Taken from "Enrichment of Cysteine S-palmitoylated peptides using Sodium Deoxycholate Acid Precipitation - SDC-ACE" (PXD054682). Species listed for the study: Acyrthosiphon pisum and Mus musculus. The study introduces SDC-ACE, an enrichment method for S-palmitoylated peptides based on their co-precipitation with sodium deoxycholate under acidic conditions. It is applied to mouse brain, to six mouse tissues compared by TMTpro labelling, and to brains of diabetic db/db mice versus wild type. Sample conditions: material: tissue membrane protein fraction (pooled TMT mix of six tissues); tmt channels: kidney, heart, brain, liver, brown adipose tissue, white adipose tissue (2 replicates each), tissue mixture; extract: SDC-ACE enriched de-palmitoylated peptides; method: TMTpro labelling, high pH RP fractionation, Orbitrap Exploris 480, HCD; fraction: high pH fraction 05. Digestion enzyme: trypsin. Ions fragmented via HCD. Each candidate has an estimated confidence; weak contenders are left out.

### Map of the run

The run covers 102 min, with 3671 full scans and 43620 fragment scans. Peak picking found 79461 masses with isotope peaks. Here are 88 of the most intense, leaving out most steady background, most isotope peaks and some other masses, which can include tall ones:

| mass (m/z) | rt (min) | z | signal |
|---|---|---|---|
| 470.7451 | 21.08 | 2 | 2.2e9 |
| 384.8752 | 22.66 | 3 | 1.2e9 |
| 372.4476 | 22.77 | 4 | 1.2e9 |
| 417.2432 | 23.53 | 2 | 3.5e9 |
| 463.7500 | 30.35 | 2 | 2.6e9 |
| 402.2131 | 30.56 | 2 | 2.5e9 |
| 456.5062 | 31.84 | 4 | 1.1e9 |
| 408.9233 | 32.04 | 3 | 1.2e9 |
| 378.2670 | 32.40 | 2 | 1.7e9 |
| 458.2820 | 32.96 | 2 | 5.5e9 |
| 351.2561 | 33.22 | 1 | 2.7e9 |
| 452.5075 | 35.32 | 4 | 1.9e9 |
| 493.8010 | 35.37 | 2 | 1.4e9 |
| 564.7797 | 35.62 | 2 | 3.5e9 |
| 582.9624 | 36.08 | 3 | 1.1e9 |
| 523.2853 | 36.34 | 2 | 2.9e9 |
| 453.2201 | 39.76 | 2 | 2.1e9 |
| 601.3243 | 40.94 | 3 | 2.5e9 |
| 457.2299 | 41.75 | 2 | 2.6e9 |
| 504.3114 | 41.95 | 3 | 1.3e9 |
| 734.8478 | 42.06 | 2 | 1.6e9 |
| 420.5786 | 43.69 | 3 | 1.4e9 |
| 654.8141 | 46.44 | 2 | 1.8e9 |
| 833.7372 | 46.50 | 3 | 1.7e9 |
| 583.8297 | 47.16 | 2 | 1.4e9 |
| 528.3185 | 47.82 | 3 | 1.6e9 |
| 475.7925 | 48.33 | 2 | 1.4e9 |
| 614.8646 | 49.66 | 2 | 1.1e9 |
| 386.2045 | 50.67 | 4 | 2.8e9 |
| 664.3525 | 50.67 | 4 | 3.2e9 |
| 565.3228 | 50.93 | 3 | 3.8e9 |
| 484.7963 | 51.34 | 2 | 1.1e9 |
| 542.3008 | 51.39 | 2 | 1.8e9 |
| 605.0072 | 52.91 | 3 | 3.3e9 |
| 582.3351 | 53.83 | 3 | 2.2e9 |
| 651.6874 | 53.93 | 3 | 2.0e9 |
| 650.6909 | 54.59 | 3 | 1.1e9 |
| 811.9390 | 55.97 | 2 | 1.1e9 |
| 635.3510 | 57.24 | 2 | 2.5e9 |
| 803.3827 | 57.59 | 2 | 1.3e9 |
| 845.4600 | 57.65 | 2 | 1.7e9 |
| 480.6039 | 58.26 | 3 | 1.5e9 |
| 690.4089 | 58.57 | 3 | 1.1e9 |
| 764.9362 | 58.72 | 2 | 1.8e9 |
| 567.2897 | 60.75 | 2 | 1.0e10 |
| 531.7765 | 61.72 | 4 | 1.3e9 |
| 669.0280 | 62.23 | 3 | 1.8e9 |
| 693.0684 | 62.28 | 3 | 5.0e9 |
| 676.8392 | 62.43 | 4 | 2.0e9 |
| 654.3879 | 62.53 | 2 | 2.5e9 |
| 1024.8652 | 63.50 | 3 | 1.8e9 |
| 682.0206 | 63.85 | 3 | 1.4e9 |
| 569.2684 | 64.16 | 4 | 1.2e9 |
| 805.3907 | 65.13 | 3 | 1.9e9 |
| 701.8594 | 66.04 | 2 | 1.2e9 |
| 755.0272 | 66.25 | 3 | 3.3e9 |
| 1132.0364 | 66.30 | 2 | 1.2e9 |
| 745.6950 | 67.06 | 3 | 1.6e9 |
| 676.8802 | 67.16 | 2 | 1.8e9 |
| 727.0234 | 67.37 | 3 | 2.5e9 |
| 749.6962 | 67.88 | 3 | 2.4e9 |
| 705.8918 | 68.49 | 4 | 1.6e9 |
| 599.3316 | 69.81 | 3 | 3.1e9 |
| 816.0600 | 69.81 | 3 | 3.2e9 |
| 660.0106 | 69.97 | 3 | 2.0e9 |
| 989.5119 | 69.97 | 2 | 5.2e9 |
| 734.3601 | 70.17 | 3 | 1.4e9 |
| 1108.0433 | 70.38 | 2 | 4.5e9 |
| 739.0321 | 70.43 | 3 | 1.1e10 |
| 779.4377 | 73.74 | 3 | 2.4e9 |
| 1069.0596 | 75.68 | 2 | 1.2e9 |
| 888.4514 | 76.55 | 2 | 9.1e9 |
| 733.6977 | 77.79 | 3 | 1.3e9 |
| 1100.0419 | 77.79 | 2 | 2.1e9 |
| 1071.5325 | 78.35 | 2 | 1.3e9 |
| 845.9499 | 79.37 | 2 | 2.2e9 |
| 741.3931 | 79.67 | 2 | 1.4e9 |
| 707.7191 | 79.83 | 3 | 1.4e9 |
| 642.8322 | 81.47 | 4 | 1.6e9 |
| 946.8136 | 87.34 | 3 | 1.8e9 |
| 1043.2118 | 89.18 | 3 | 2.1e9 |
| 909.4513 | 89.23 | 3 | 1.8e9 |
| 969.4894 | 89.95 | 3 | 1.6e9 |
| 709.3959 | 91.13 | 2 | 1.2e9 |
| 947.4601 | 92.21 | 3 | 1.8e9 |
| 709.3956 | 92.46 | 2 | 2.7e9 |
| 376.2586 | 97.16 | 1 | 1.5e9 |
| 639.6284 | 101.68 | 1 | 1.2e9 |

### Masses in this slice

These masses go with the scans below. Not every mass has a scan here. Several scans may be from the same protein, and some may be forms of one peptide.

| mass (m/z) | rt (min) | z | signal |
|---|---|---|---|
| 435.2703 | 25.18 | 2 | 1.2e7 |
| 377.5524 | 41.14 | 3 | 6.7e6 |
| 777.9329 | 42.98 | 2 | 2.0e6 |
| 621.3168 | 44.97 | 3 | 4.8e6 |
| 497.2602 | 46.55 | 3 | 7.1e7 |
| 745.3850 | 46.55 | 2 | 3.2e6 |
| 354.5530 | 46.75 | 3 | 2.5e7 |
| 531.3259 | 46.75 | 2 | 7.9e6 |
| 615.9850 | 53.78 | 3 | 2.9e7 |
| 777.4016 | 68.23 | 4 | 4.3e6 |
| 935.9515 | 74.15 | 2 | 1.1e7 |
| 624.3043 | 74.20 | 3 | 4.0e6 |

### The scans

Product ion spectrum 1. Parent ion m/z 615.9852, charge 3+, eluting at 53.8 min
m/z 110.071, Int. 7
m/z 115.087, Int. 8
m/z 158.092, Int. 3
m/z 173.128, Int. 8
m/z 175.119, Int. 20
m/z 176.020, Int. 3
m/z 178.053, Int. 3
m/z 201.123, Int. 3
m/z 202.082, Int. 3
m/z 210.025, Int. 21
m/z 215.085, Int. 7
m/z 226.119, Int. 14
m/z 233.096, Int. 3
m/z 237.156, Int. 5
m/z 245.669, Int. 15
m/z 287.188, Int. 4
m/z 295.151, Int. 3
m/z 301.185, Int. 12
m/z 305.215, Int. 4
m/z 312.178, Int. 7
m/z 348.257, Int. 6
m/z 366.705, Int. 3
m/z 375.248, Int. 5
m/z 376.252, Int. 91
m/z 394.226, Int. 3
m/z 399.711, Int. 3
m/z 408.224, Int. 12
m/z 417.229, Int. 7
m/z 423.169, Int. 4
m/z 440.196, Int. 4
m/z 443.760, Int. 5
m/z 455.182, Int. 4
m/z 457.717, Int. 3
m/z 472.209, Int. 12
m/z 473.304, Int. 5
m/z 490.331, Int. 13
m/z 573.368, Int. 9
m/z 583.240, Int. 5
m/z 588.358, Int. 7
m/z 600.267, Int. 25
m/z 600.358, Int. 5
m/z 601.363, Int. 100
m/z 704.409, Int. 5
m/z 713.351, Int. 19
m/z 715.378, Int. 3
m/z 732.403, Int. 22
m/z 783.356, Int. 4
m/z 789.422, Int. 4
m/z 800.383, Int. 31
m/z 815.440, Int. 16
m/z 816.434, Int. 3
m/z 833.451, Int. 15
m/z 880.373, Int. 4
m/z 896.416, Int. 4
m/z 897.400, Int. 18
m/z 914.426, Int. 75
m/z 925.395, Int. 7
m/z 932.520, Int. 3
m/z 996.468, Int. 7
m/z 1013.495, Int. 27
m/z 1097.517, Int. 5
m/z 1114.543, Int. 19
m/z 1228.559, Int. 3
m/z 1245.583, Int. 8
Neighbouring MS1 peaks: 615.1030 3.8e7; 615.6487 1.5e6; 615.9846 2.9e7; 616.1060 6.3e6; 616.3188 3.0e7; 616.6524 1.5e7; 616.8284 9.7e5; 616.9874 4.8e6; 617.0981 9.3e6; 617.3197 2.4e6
Assignment: [TMTpro]-APQMTVNSLQC[Carbamidomethyl]HR (prob. 99%)
Source protein: Glutamate receptor ionotropic, kainate 3 (Grik3, B1AS29)
Labelled peaks:
110.07	imm H
158.09	y1-NH3
173.13	internal TV-CO
175.12	y1
201.12	internal TV
202.08	internal NS
215.09	internal MT-H2O
226.12	internal PQ
233.10	internal MT
295.15	y2-NH3
305.22	tag ion
312.18	y2
348.26	a1
376.25	b1
455.18	y3-NH3
457.72	y7^2
472.21	y3
473.30	b2
573.37	a3
583.24	y4-NH3
600.27	y4
601.36	b3
704.41	a4
713.35	y5
715.38	b4-NH3
732.40	b4
783.36	y6-NH3
800.38	y6
815.44	b5-H2O
833.45	b5
896.42	y7-H2O
897.40	y7-NH3
914.43	y7
932.52	b6
996.47	y8-NH3
1013.50	y8
1097.52	y9-NH3
1114.54	y9
1228.56	y10-NH3
1245.58	y10

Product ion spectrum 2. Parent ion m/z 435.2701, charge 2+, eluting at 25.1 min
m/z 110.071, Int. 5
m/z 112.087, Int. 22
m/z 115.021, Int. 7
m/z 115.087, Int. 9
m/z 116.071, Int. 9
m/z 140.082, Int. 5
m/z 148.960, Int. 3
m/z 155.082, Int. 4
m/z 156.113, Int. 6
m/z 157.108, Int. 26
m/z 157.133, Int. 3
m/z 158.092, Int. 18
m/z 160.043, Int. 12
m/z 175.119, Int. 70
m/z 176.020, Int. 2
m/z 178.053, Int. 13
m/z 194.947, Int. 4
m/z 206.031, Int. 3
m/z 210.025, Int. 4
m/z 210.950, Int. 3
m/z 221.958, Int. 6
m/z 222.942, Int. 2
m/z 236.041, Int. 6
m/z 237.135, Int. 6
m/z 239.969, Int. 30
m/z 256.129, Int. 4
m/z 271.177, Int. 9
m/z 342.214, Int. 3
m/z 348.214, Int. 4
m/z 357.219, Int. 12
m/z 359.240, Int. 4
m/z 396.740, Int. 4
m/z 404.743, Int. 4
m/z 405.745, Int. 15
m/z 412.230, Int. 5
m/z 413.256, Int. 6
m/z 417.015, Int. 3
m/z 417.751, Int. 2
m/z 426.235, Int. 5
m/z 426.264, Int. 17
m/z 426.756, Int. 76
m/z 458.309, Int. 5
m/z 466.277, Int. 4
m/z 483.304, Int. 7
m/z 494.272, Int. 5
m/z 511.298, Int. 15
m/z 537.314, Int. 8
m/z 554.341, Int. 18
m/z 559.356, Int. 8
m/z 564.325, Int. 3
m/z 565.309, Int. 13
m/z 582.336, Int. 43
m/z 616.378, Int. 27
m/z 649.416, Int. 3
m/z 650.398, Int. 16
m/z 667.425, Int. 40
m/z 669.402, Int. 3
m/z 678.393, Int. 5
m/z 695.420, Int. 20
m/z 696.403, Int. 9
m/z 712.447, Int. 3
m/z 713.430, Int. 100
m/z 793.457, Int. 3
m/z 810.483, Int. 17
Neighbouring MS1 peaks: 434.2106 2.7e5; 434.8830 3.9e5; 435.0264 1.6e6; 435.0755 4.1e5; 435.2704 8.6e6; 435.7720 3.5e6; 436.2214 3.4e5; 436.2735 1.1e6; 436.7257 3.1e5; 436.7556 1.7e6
Assignment: RLNPTLR (prob. 50%)
Source protein: Integrin alpha-9 (Itga9, B8JK39), if the peptide is right
Labelled peaks:
112.09	imm R-NH3
157.11	y1-H2O
158.09	y1-NH3
175.12	y1
271.18	y2-NH3
348.21	b6^2
357.22	y6^2
426.24	internal LNPT
426.26	parent-H2O^2
426.76	parent-NH3^2
554.34	a5
564.33	b5-H2O
565.31	b5-NH3
582.34	b5
667.43	a6
678.39	b6-NH3
695.42	b6
696.40	y6-NH3
713.43	y6

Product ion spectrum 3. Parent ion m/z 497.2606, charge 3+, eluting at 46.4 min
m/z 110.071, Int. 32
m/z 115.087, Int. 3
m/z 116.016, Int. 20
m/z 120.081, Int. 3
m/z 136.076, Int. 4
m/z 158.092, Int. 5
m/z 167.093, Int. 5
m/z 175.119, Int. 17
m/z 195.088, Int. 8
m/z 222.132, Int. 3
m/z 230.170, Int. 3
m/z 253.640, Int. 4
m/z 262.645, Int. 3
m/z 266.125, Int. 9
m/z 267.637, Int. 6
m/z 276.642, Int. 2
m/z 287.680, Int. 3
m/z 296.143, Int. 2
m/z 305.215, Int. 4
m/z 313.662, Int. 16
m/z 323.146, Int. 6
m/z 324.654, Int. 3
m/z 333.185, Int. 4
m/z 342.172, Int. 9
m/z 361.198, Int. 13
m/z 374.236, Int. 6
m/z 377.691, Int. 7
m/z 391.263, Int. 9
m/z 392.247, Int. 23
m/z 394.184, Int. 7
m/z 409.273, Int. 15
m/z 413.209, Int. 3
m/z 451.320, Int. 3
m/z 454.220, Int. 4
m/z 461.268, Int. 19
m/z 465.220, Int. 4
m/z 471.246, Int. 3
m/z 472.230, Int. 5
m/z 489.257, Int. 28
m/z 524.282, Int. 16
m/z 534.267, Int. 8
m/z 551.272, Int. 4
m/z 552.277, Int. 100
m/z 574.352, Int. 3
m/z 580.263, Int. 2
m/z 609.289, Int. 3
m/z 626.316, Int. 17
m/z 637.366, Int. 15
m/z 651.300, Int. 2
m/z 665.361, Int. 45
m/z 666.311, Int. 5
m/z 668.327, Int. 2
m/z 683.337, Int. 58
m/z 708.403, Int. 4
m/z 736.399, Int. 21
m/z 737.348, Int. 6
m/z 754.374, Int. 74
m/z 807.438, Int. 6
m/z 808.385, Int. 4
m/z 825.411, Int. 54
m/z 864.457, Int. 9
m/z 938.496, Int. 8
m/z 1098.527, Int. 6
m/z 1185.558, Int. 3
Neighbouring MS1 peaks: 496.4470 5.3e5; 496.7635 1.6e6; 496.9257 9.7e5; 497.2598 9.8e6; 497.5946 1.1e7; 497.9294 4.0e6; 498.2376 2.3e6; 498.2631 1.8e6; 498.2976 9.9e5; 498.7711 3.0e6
Assignment: [TMTpro]-SC[Carbamidomethyl]LAAGHQWR (prob. 99%)
Source protein: Fat storage-inducing transmembrane protein 1 (Fitm1, Q91V79)
Labelled peaks:
110.07	imm H
158.09	y1-NH3
167.09	internal GH-CO
175.12	y1
195.09	internal GH
266.13	internal HQ
305.22	tag ion
313.66	y4^2
323.15	internal GHQ
342.17	y5^2
361.20	y2
377.69	y6^2
392.25	b1
394.18	internal AGHQ
413.21	y7^2
471.25	y3-H2O
472.23	y3-NH3
489.26	y3
524.28	a2
534.27	b2-H2O
552.28	b2
609.29	y4-NH3
626.32	y4
637.37	a3
665.36	b3
666.31	y5-NH3
683.34	y5
708.40	a4
736.40	b4
737.35	y6-NH3
754.37	y6
807.44	b5
808.39	y7-NH3
825.41	y7
864.46	b6
938.50	y8
1098.53	y9

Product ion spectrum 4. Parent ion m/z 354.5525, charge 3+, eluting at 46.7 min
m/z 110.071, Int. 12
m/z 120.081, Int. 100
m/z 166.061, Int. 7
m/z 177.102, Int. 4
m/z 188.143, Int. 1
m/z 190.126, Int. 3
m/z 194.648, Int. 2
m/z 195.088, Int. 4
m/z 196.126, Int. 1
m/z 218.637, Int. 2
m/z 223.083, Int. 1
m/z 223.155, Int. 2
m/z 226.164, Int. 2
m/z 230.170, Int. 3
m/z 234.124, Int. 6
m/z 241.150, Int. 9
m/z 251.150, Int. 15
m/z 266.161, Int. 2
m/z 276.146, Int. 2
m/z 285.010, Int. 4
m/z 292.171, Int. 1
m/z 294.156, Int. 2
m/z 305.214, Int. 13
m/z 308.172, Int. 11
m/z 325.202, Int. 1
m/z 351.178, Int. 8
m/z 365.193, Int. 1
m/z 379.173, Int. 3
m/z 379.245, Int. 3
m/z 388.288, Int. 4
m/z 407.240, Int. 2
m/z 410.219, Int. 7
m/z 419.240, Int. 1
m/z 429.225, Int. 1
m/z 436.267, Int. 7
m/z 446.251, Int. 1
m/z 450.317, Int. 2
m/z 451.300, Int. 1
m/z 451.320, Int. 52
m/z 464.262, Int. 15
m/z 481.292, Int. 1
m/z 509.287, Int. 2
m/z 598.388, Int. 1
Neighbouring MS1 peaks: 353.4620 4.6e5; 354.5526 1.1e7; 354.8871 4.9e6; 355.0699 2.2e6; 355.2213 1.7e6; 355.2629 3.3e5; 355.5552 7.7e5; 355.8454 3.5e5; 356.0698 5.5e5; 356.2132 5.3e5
Assignment: IHGVGFK[TMTpro] (prob. 95%)
Source protein: Large ribosomal subunit protein eL31 (Rpl31, P62900)
Labelled peaks:
110.07	imm H
120.08	imm F
195.09	internal HG
223.16	a2
226.16	y1^2
251.15	b2
294.16	internal HGV
305.21	tag ion
308.17	b3
351.18	internal HGVG
379.25	a4
407.24	b4
436.27	a5
446.25	b5-H2O
451.32	y1
464.26	b5
598.39	y2

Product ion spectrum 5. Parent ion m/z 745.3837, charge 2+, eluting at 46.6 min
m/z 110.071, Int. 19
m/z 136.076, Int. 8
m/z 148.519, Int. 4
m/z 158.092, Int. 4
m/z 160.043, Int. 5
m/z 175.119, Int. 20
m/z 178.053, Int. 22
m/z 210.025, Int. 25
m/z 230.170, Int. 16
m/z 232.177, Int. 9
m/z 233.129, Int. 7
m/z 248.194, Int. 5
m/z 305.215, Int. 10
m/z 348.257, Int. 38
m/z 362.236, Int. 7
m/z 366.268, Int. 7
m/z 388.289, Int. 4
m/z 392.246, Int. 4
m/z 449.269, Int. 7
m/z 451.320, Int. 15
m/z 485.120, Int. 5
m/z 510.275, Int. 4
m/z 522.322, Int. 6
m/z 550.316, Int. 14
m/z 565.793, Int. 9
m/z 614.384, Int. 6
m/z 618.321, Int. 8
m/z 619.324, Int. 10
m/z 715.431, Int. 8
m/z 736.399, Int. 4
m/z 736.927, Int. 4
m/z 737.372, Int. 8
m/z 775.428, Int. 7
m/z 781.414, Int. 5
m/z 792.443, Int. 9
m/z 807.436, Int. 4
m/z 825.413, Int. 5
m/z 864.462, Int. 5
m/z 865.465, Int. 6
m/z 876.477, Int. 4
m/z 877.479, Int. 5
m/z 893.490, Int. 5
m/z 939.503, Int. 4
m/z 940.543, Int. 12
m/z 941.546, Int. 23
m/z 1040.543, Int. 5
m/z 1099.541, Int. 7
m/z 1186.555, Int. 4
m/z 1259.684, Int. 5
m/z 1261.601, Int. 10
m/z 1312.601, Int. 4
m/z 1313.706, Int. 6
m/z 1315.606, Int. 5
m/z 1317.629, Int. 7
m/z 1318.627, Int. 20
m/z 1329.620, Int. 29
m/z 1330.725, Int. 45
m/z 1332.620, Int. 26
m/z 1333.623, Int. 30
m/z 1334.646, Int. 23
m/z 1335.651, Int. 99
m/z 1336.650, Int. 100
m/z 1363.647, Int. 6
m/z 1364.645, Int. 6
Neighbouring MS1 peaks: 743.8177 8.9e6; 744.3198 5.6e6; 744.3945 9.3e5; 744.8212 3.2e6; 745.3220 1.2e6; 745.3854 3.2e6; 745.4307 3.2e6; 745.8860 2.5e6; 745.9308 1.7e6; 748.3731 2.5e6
Same neutral mass as scan 3, at another charge and at about the same time. The peaks in common include scan 3's b1, b4, b5, b6, y1 and y7.
Assignment: [TMTpro]-SC[Carbamidomethyl]LAAGHQWR (prob. 90%)
Source protein: Fat storage-inducing transmembrane protein 1 (Fitm1, Q91V79)
Labelled peaks:
110.07	imm H
158.09	y1-NH3
175.12	y1
305.22	tag ion
392.25	b1
736.40	b4
807.44	b5
825.41	y7
864.46	b6
Probable second peptide in the scan: [TMTpro]-GSTPQTYK[TMTpro], 2+, precursor 745.43. Ions: b2 449.27, y1 451.32, b3 550.32, y2 614.38, y3 715.43, b5 775.43, b6 876.48, y5 940.54

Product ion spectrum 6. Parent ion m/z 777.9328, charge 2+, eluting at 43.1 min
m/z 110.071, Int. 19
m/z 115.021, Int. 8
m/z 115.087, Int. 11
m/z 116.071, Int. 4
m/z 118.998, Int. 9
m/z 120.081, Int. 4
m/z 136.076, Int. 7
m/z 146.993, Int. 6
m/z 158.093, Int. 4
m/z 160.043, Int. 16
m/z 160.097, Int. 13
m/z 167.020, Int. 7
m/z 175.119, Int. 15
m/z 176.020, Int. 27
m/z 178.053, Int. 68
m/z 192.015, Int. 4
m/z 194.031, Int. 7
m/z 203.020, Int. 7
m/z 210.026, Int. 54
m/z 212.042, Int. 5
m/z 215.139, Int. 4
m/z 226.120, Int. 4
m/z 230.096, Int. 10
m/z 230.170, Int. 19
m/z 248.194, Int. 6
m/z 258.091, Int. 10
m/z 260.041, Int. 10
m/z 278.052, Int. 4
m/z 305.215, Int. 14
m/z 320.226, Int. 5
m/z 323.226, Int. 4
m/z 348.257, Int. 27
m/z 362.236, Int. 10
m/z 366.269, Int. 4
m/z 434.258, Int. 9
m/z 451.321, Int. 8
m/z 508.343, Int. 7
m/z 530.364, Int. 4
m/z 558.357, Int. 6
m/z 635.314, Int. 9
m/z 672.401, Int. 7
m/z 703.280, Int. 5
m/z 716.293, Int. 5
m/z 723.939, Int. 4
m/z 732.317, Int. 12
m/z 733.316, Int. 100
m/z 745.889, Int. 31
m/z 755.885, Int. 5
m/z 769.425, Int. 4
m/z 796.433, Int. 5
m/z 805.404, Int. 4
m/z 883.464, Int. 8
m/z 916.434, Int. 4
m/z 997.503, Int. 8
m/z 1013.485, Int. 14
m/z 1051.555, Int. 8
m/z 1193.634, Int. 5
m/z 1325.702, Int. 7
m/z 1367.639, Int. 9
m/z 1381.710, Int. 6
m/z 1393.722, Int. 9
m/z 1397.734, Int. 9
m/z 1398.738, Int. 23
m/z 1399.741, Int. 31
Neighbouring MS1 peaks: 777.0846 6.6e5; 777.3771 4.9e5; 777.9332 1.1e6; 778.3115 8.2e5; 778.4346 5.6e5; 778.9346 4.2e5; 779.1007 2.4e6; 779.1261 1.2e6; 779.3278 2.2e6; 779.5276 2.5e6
Assignment: [TMTpro]-GPVNSC[Carbamidomethyl]QGK[TMTpro] (prob. 90%)
Source protein: Structural maintenance of chromosomes flexible hinge domain-containing protein 1 (Smchd1, Q6P5D8)
Labelled peaks:
305.22	tag ion
362.24	b1
451.32	y1
508.34	y2
530.36	a3
558.36	b3
672.40	b4
769.43	parent-NH3^2
796.43	y4
883.46	y5
997.50	y6
1193.63	y8

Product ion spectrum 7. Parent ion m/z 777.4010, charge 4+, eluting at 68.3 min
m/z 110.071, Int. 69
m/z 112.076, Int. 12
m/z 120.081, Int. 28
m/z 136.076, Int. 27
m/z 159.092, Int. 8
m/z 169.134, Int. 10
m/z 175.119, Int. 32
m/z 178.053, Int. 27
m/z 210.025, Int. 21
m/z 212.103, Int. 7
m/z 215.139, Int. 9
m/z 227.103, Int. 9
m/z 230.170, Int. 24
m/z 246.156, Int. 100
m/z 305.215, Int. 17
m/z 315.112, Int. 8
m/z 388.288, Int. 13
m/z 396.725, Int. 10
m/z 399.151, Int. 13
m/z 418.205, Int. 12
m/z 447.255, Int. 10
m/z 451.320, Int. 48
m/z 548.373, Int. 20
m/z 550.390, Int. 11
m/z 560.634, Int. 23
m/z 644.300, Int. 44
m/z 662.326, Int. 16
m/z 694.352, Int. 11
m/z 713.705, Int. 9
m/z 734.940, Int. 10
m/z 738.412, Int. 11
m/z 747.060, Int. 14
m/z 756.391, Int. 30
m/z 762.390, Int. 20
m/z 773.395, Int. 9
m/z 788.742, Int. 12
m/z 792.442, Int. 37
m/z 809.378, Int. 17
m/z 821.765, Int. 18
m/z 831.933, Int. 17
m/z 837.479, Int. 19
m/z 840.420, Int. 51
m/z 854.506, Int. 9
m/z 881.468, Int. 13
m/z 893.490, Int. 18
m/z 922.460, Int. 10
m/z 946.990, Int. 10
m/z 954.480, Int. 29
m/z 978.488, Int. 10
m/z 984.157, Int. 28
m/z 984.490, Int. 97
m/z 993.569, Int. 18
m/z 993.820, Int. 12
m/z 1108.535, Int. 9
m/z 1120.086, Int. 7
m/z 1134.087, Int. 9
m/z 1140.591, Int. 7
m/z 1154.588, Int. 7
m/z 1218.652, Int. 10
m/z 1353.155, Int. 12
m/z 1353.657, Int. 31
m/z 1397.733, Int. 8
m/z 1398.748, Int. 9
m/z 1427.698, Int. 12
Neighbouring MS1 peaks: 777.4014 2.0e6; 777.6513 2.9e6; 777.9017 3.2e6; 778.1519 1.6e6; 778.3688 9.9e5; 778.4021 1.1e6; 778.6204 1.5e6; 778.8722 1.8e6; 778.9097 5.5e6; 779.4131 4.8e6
Assignment: [TMTpro]-ETVTRPC[Carbamidomethyl]FRLDVMQTQPVPEGDAR (prob. 90%)
Source protein: Histamine H1 receptor (Hrh1, P70174)
Labelled peaks:
120.08	imm F
175.12	y1
246.16	y2
305.22	tag ion
399.15	internal PEGD
418.21	y4
560.63	b11^3
644.30	y6
713.71	b15^3
756.39	b16^3
788.74	b17^3
821.77	b18^3
831.93	b11-NH3^2
840.42	y8
881.47	b12-NH3^2
946.99	b13-NH3^2
954.48	b22^3
1108.54	y19^2
1134.09	b16^2
1427.70	y13

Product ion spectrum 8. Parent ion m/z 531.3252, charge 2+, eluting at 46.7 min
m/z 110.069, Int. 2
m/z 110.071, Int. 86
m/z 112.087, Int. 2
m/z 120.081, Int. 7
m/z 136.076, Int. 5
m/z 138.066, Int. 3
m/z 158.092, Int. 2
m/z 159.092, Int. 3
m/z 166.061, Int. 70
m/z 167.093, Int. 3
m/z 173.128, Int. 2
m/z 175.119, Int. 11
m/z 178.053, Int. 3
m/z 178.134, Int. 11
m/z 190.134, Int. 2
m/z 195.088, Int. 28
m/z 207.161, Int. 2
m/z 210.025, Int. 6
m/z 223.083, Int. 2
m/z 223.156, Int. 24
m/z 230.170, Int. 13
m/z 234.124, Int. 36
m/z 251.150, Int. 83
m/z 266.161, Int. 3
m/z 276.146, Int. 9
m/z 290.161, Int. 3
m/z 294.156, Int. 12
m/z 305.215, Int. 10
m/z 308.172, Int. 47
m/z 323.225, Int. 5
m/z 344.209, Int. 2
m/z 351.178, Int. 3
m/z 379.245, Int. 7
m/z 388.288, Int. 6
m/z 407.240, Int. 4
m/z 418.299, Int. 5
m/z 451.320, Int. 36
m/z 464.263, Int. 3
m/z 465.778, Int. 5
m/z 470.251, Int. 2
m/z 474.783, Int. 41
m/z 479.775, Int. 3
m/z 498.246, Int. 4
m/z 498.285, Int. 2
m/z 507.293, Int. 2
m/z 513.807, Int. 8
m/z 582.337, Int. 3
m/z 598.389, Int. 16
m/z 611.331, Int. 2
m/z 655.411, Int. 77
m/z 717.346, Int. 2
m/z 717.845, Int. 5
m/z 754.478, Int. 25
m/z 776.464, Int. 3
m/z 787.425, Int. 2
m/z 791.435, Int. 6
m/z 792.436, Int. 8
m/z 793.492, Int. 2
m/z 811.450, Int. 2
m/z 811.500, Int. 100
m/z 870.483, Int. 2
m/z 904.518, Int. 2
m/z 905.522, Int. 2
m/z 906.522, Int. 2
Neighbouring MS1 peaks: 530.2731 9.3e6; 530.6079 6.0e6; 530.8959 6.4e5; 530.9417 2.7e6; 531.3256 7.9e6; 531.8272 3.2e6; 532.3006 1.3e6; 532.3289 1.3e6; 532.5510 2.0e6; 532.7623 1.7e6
Same neutral mass as scan 4, at another charge and at about the same time. Shared peaks include scan 4's b2, b3, b4, b5, y1 and y2.
Assignment: IHGVGFK[TMTpro] (prob. 99%)
Source protein: Large ribosomal subunit protein eL31 (Rpl31, P62900)
Labelled peaks:
110.07	imm H
120.08	imm F
167.09	internal HG-CO
195.09	internal HG
223.16	a2
251.15	b2
290.16	b3-H2O
294.16	internal HGV
305.22	tag ion
308.17	b3
351.18	internal HGVG
379.25	a4
407.24	b4
451.32	y1
464.26	b5
474.78	y6^2
598.39	y2
611.33	b6
655.41	y3
754.48	y4
811.50	y5

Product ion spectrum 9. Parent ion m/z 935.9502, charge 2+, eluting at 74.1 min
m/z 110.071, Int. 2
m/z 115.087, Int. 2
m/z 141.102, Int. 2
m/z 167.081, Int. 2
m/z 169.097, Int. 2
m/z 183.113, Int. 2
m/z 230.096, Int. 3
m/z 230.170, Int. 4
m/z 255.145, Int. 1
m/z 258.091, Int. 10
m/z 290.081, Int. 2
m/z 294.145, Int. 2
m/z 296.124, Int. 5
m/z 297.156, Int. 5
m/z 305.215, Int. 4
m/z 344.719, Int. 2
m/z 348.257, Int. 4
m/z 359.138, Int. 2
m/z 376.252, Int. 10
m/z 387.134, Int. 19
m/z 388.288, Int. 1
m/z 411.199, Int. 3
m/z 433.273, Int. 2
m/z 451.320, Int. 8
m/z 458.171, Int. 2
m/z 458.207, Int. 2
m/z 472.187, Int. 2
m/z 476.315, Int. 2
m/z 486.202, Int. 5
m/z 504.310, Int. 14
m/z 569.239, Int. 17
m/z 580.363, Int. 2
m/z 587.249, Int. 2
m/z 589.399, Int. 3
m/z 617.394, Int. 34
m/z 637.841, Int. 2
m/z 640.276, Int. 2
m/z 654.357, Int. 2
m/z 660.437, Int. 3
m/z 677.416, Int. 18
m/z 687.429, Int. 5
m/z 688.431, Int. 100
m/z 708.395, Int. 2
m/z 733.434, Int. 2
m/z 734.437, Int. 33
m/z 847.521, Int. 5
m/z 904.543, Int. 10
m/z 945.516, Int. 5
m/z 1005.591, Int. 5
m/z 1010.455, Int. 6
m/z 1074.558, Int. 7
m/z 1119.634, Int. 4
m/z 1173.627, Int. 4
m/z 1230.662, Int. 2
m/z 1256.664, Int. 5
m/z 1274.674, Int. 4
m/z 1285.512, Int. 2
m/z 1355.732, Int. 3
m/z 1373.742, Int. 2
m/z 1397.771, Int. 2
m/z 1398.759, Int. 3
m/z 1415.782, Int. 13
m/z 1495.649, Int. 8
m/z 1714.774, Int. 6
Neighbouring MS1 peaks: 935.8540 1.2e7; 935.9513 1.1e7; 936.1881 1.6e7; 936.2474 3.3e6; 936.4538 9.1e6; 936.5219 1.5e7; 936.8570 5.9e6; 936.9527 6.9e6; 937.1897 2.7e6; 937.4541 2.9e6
Assignment: [TMTpro]-APLC[Carbamidomethyl]DC[Carbamidomethyl]TC[Carbamidomethyl]FGLPR (prob. 90%)
Source protein: Vesicular glutamate transporter 2 (Slc17a6, Q8BLE7)
Labelled peaks:
255.15	y2-NH3
305.22	tag ion
348.26	a1
376.25	b1
1010.46	y8
1285.51	y10
1495.65	y12

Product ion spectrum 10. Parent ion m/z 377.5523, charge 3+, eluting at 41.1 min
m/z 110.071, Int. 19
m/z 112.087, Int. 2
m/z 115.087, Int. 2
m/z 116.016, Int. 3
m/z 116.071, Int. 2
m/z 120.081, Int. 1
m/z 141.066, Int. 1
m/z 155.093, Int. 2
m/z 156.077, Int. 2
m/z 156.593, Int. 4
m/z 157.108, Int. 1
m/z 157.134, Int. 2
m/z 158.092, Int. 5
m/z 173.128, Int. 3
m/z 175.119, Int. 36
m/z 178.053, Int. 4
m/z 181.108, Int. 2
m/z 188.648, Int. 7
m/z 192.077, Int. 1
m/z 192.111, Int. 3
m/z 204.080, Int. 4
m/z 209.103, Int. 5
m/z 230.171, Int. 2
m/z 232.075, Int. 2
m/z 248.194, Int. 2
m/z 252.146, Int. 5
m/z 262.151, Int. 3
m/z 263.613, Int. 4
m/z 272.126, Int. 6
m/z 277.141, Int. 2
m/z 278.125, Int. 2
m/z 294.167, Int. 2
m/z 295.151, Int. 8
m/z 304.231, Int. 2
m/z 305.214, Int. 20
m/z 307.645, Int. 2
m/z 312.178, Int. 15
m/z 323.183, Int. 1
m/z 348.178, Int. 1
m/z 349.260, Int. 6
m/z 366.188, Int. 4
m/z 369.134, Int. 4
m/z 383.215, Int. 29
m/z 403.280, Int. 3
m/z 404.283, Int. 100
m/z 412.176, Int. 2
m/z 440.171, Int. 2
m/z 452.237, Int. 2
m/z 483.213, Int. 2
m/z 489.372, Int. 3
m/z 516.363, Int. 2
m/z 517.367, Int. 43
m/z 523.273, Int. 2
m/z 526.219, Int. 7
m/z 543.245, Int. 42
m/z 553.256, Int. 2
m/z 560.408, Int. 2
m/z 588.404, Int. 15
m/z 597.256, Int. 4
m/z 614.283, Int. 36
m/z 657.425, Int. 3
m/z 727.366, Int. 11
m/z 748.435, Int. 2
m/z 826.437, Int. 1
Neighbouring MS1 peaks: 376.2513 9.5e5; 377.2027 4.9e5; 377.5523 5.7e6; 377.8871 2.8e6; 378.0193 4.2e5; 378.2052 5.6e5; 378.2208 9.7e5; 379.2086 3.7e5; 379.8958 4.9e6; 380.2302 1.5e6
Assignment: [TMTpro]-VLAC[Carbamidomethyl]AHR (prob. 99%)
Source protein: Integrin alpha-9 (Itga9, B8JK39)
Labelled peaks:
110.07	imm H
112.09	imm R-NH3
156.59	y2^2
157.11	y1-H2O
158.09	y1-NH3
175.12	y1
181.11	internal AH-CO
192.11	y3^2
204.08	internal AC[Carbamidomethyl]-CO
209.10	internal AH
232.08	internal AC[Carbamidomethyl]
263.61	y4-NH3^2
272.13	y4^2
294.17	y2-H2O
295.15	y2-NH3
305.21	tag ion
307.65	y5^2
312.18	y2
366.19	y3-NH3
369.13	internal C[Carbamidomethyl]AH
383.22	y3
404.28	b1
440.17	internal AC[Carbamidomethyl]AH
489.37	a2
517.37	b2
526.22	y4-NH3
543.25	y4
560.41	a3
588.40	b3
597.26	y5-NH3
614.28	y5
727.37	y6
748.44	b4

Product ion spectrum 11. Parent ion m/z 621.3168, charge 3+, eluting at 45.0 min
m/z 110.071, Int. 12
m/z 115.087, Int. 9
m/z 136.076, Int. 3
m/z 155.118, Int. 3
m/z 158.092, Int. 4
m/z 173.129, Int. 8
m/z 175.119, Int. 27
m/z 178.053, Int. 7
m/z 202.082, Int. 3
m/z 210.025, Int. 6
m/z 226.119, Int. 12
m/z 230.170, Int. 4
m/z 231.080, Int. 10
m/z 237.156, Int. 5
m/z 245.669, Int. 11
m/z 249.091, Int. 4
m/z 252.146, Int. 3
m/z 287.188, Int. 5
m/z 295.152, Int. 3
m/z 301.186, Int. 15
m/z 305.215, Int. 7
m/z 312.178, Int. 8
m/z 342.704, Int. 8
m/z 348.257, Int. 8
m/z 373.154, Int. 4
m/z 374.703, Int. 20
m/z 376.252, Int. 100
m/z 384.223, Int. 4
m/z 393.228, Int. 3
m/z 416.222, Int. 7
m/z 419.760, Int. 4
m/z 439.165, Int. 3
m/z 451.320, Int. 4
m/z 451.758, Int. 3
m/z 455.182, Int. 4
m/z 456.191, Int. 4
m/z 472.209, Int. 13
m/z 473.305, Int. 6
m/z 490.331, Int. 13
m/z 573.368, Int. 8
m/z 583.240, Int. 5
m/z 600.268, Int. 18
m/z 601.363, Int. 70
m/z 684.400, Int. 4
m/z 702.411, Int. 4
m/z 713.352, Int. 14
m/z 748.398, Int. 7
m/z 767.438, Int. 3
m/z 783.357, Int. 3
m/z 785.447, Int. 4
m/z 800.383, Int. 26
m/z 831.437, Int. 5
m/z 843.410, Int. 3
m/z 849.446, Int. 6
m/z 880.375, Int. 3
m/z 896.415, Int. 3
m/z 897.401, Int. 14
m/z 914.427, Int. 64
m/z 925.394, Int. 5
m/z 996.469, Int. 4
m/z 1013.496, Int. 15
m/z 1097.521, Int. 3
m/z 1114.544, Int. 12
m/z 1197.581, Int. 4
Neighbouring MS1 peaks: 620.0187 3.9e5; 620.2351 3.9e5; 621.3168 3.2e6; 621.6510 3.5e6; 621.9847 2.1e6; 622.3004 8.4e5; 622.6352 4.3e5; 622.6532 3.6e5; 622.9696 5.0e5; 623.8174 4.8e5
Against scan 1, this peptide measures about 15.99 Da heavier. Recurring here: that scan's y2, y3, y4, y5, y6, y7, y8 and y9. Shifted by that mass: scan 1's b4 to 748.40, b5 to 849.45.
Assignment: [TMTpro]-APQM[Oxidation]TVNSLQC[Carbamidomethyl]HR (prob. 99%)
Source protein: Glutamate receptor ionotropic, kainate 3 (Grik3, B1AS29)
Labelled peaks:
110.07	imm H
158.09	y1-NH3
175.12	y1
202.08	internal NS
226.12	internal PQ
231.08	internal M[Oxidation]T-H2O
249.09	internal M[Oxidation]T
295.15	y2-NH3
305.22	tag ion
312.18	y2
348.26	a1
373.15	internal PQM[Oxidation]
376.25	b1
455.18	y3-NH3
472.21	y3
473.31	b2
573.37	a3
583.24	y4-NH3
600.27	y4
601.36	b3
684.40	b4-CH4SO
713.35	y5
748.40	b4
783.36	y6-NH3
785.45	b5-CH4SO
800.38	y6
831.44	b5-H2O
849.45	b5
896.42	y7-H2O
897.40	y7-NH3
914.43	y7
996.47	y8-NH3
1013.50	y8
1097.52	y9-NH3
1114.54	y9
1197.58	y10-CH4SO

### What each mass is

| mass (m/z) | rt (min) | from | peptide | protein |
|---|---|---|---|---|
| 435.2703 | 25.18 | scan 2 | RLNPTLR (uncertain) | Itga9, if the peptide is right |
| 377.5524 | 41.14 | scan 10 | [TMTpro]-VLAC[Carbamidomethyl]AHR | Itga9 |
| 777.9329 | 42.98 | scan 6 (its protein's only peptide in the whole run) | [TMTpro]-GPVNSC[Carbamidomethyl]QGK[TMTpro] | Smchd1 (rests on one peptide) |
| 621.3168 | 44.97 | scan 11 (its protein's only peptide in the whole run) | [TMTpro]-APQM[Oxidation]TVNSLQC[Carbamidomethyl]HR | Grik3 (rests on one peptide) |
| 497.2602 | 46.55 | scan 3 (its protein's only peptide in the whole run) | [TMTpro]-SC[Carbamidomethyl]LAAGHQWR | Fitm1 (rests on one peptide) |
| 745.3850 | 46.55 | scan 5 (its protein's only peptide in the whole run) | [TMTpro]-SC[Carbamidomethyl]LAAGHQWR | Fitm1 (rests on one peptide) |
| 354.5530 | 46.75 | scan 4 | IHGVGFK[TMTpro] | Rpl31 |
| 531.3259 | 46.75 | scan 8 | IHGVGFK[TMTpro] | Rpl31 |
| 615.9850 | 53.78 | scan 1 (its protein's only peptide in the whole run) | [TMTpro]-APQMTVNSLQC[Carbamidomethyl]HR | Grik3 (rests on one peptide) |
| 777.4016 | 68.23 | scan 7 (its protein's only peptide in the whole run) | [TMTpro]-ETVTRPC[Carbamidomethyl]FRLDVMQTQPVPEGDAR | Hrh1 (rests on one peptide) |
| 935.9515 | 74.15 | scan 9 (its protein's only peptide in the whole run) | [TMTpro]-APLC[Carbamidomethyl]DC[Carbamidomethyl]TC[Carbamidomethyl]FGLPR | Slc17a6 (rests on one peptide) |
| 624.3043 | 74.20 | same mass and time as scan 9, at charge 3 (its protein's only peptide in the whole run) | [TMTpro]-APLC[Carbamidomethyl]DC[Carbamidomethyl]TC[Carbamidomethyl]FGLPR | Slc17a6 (rests on one peptide) |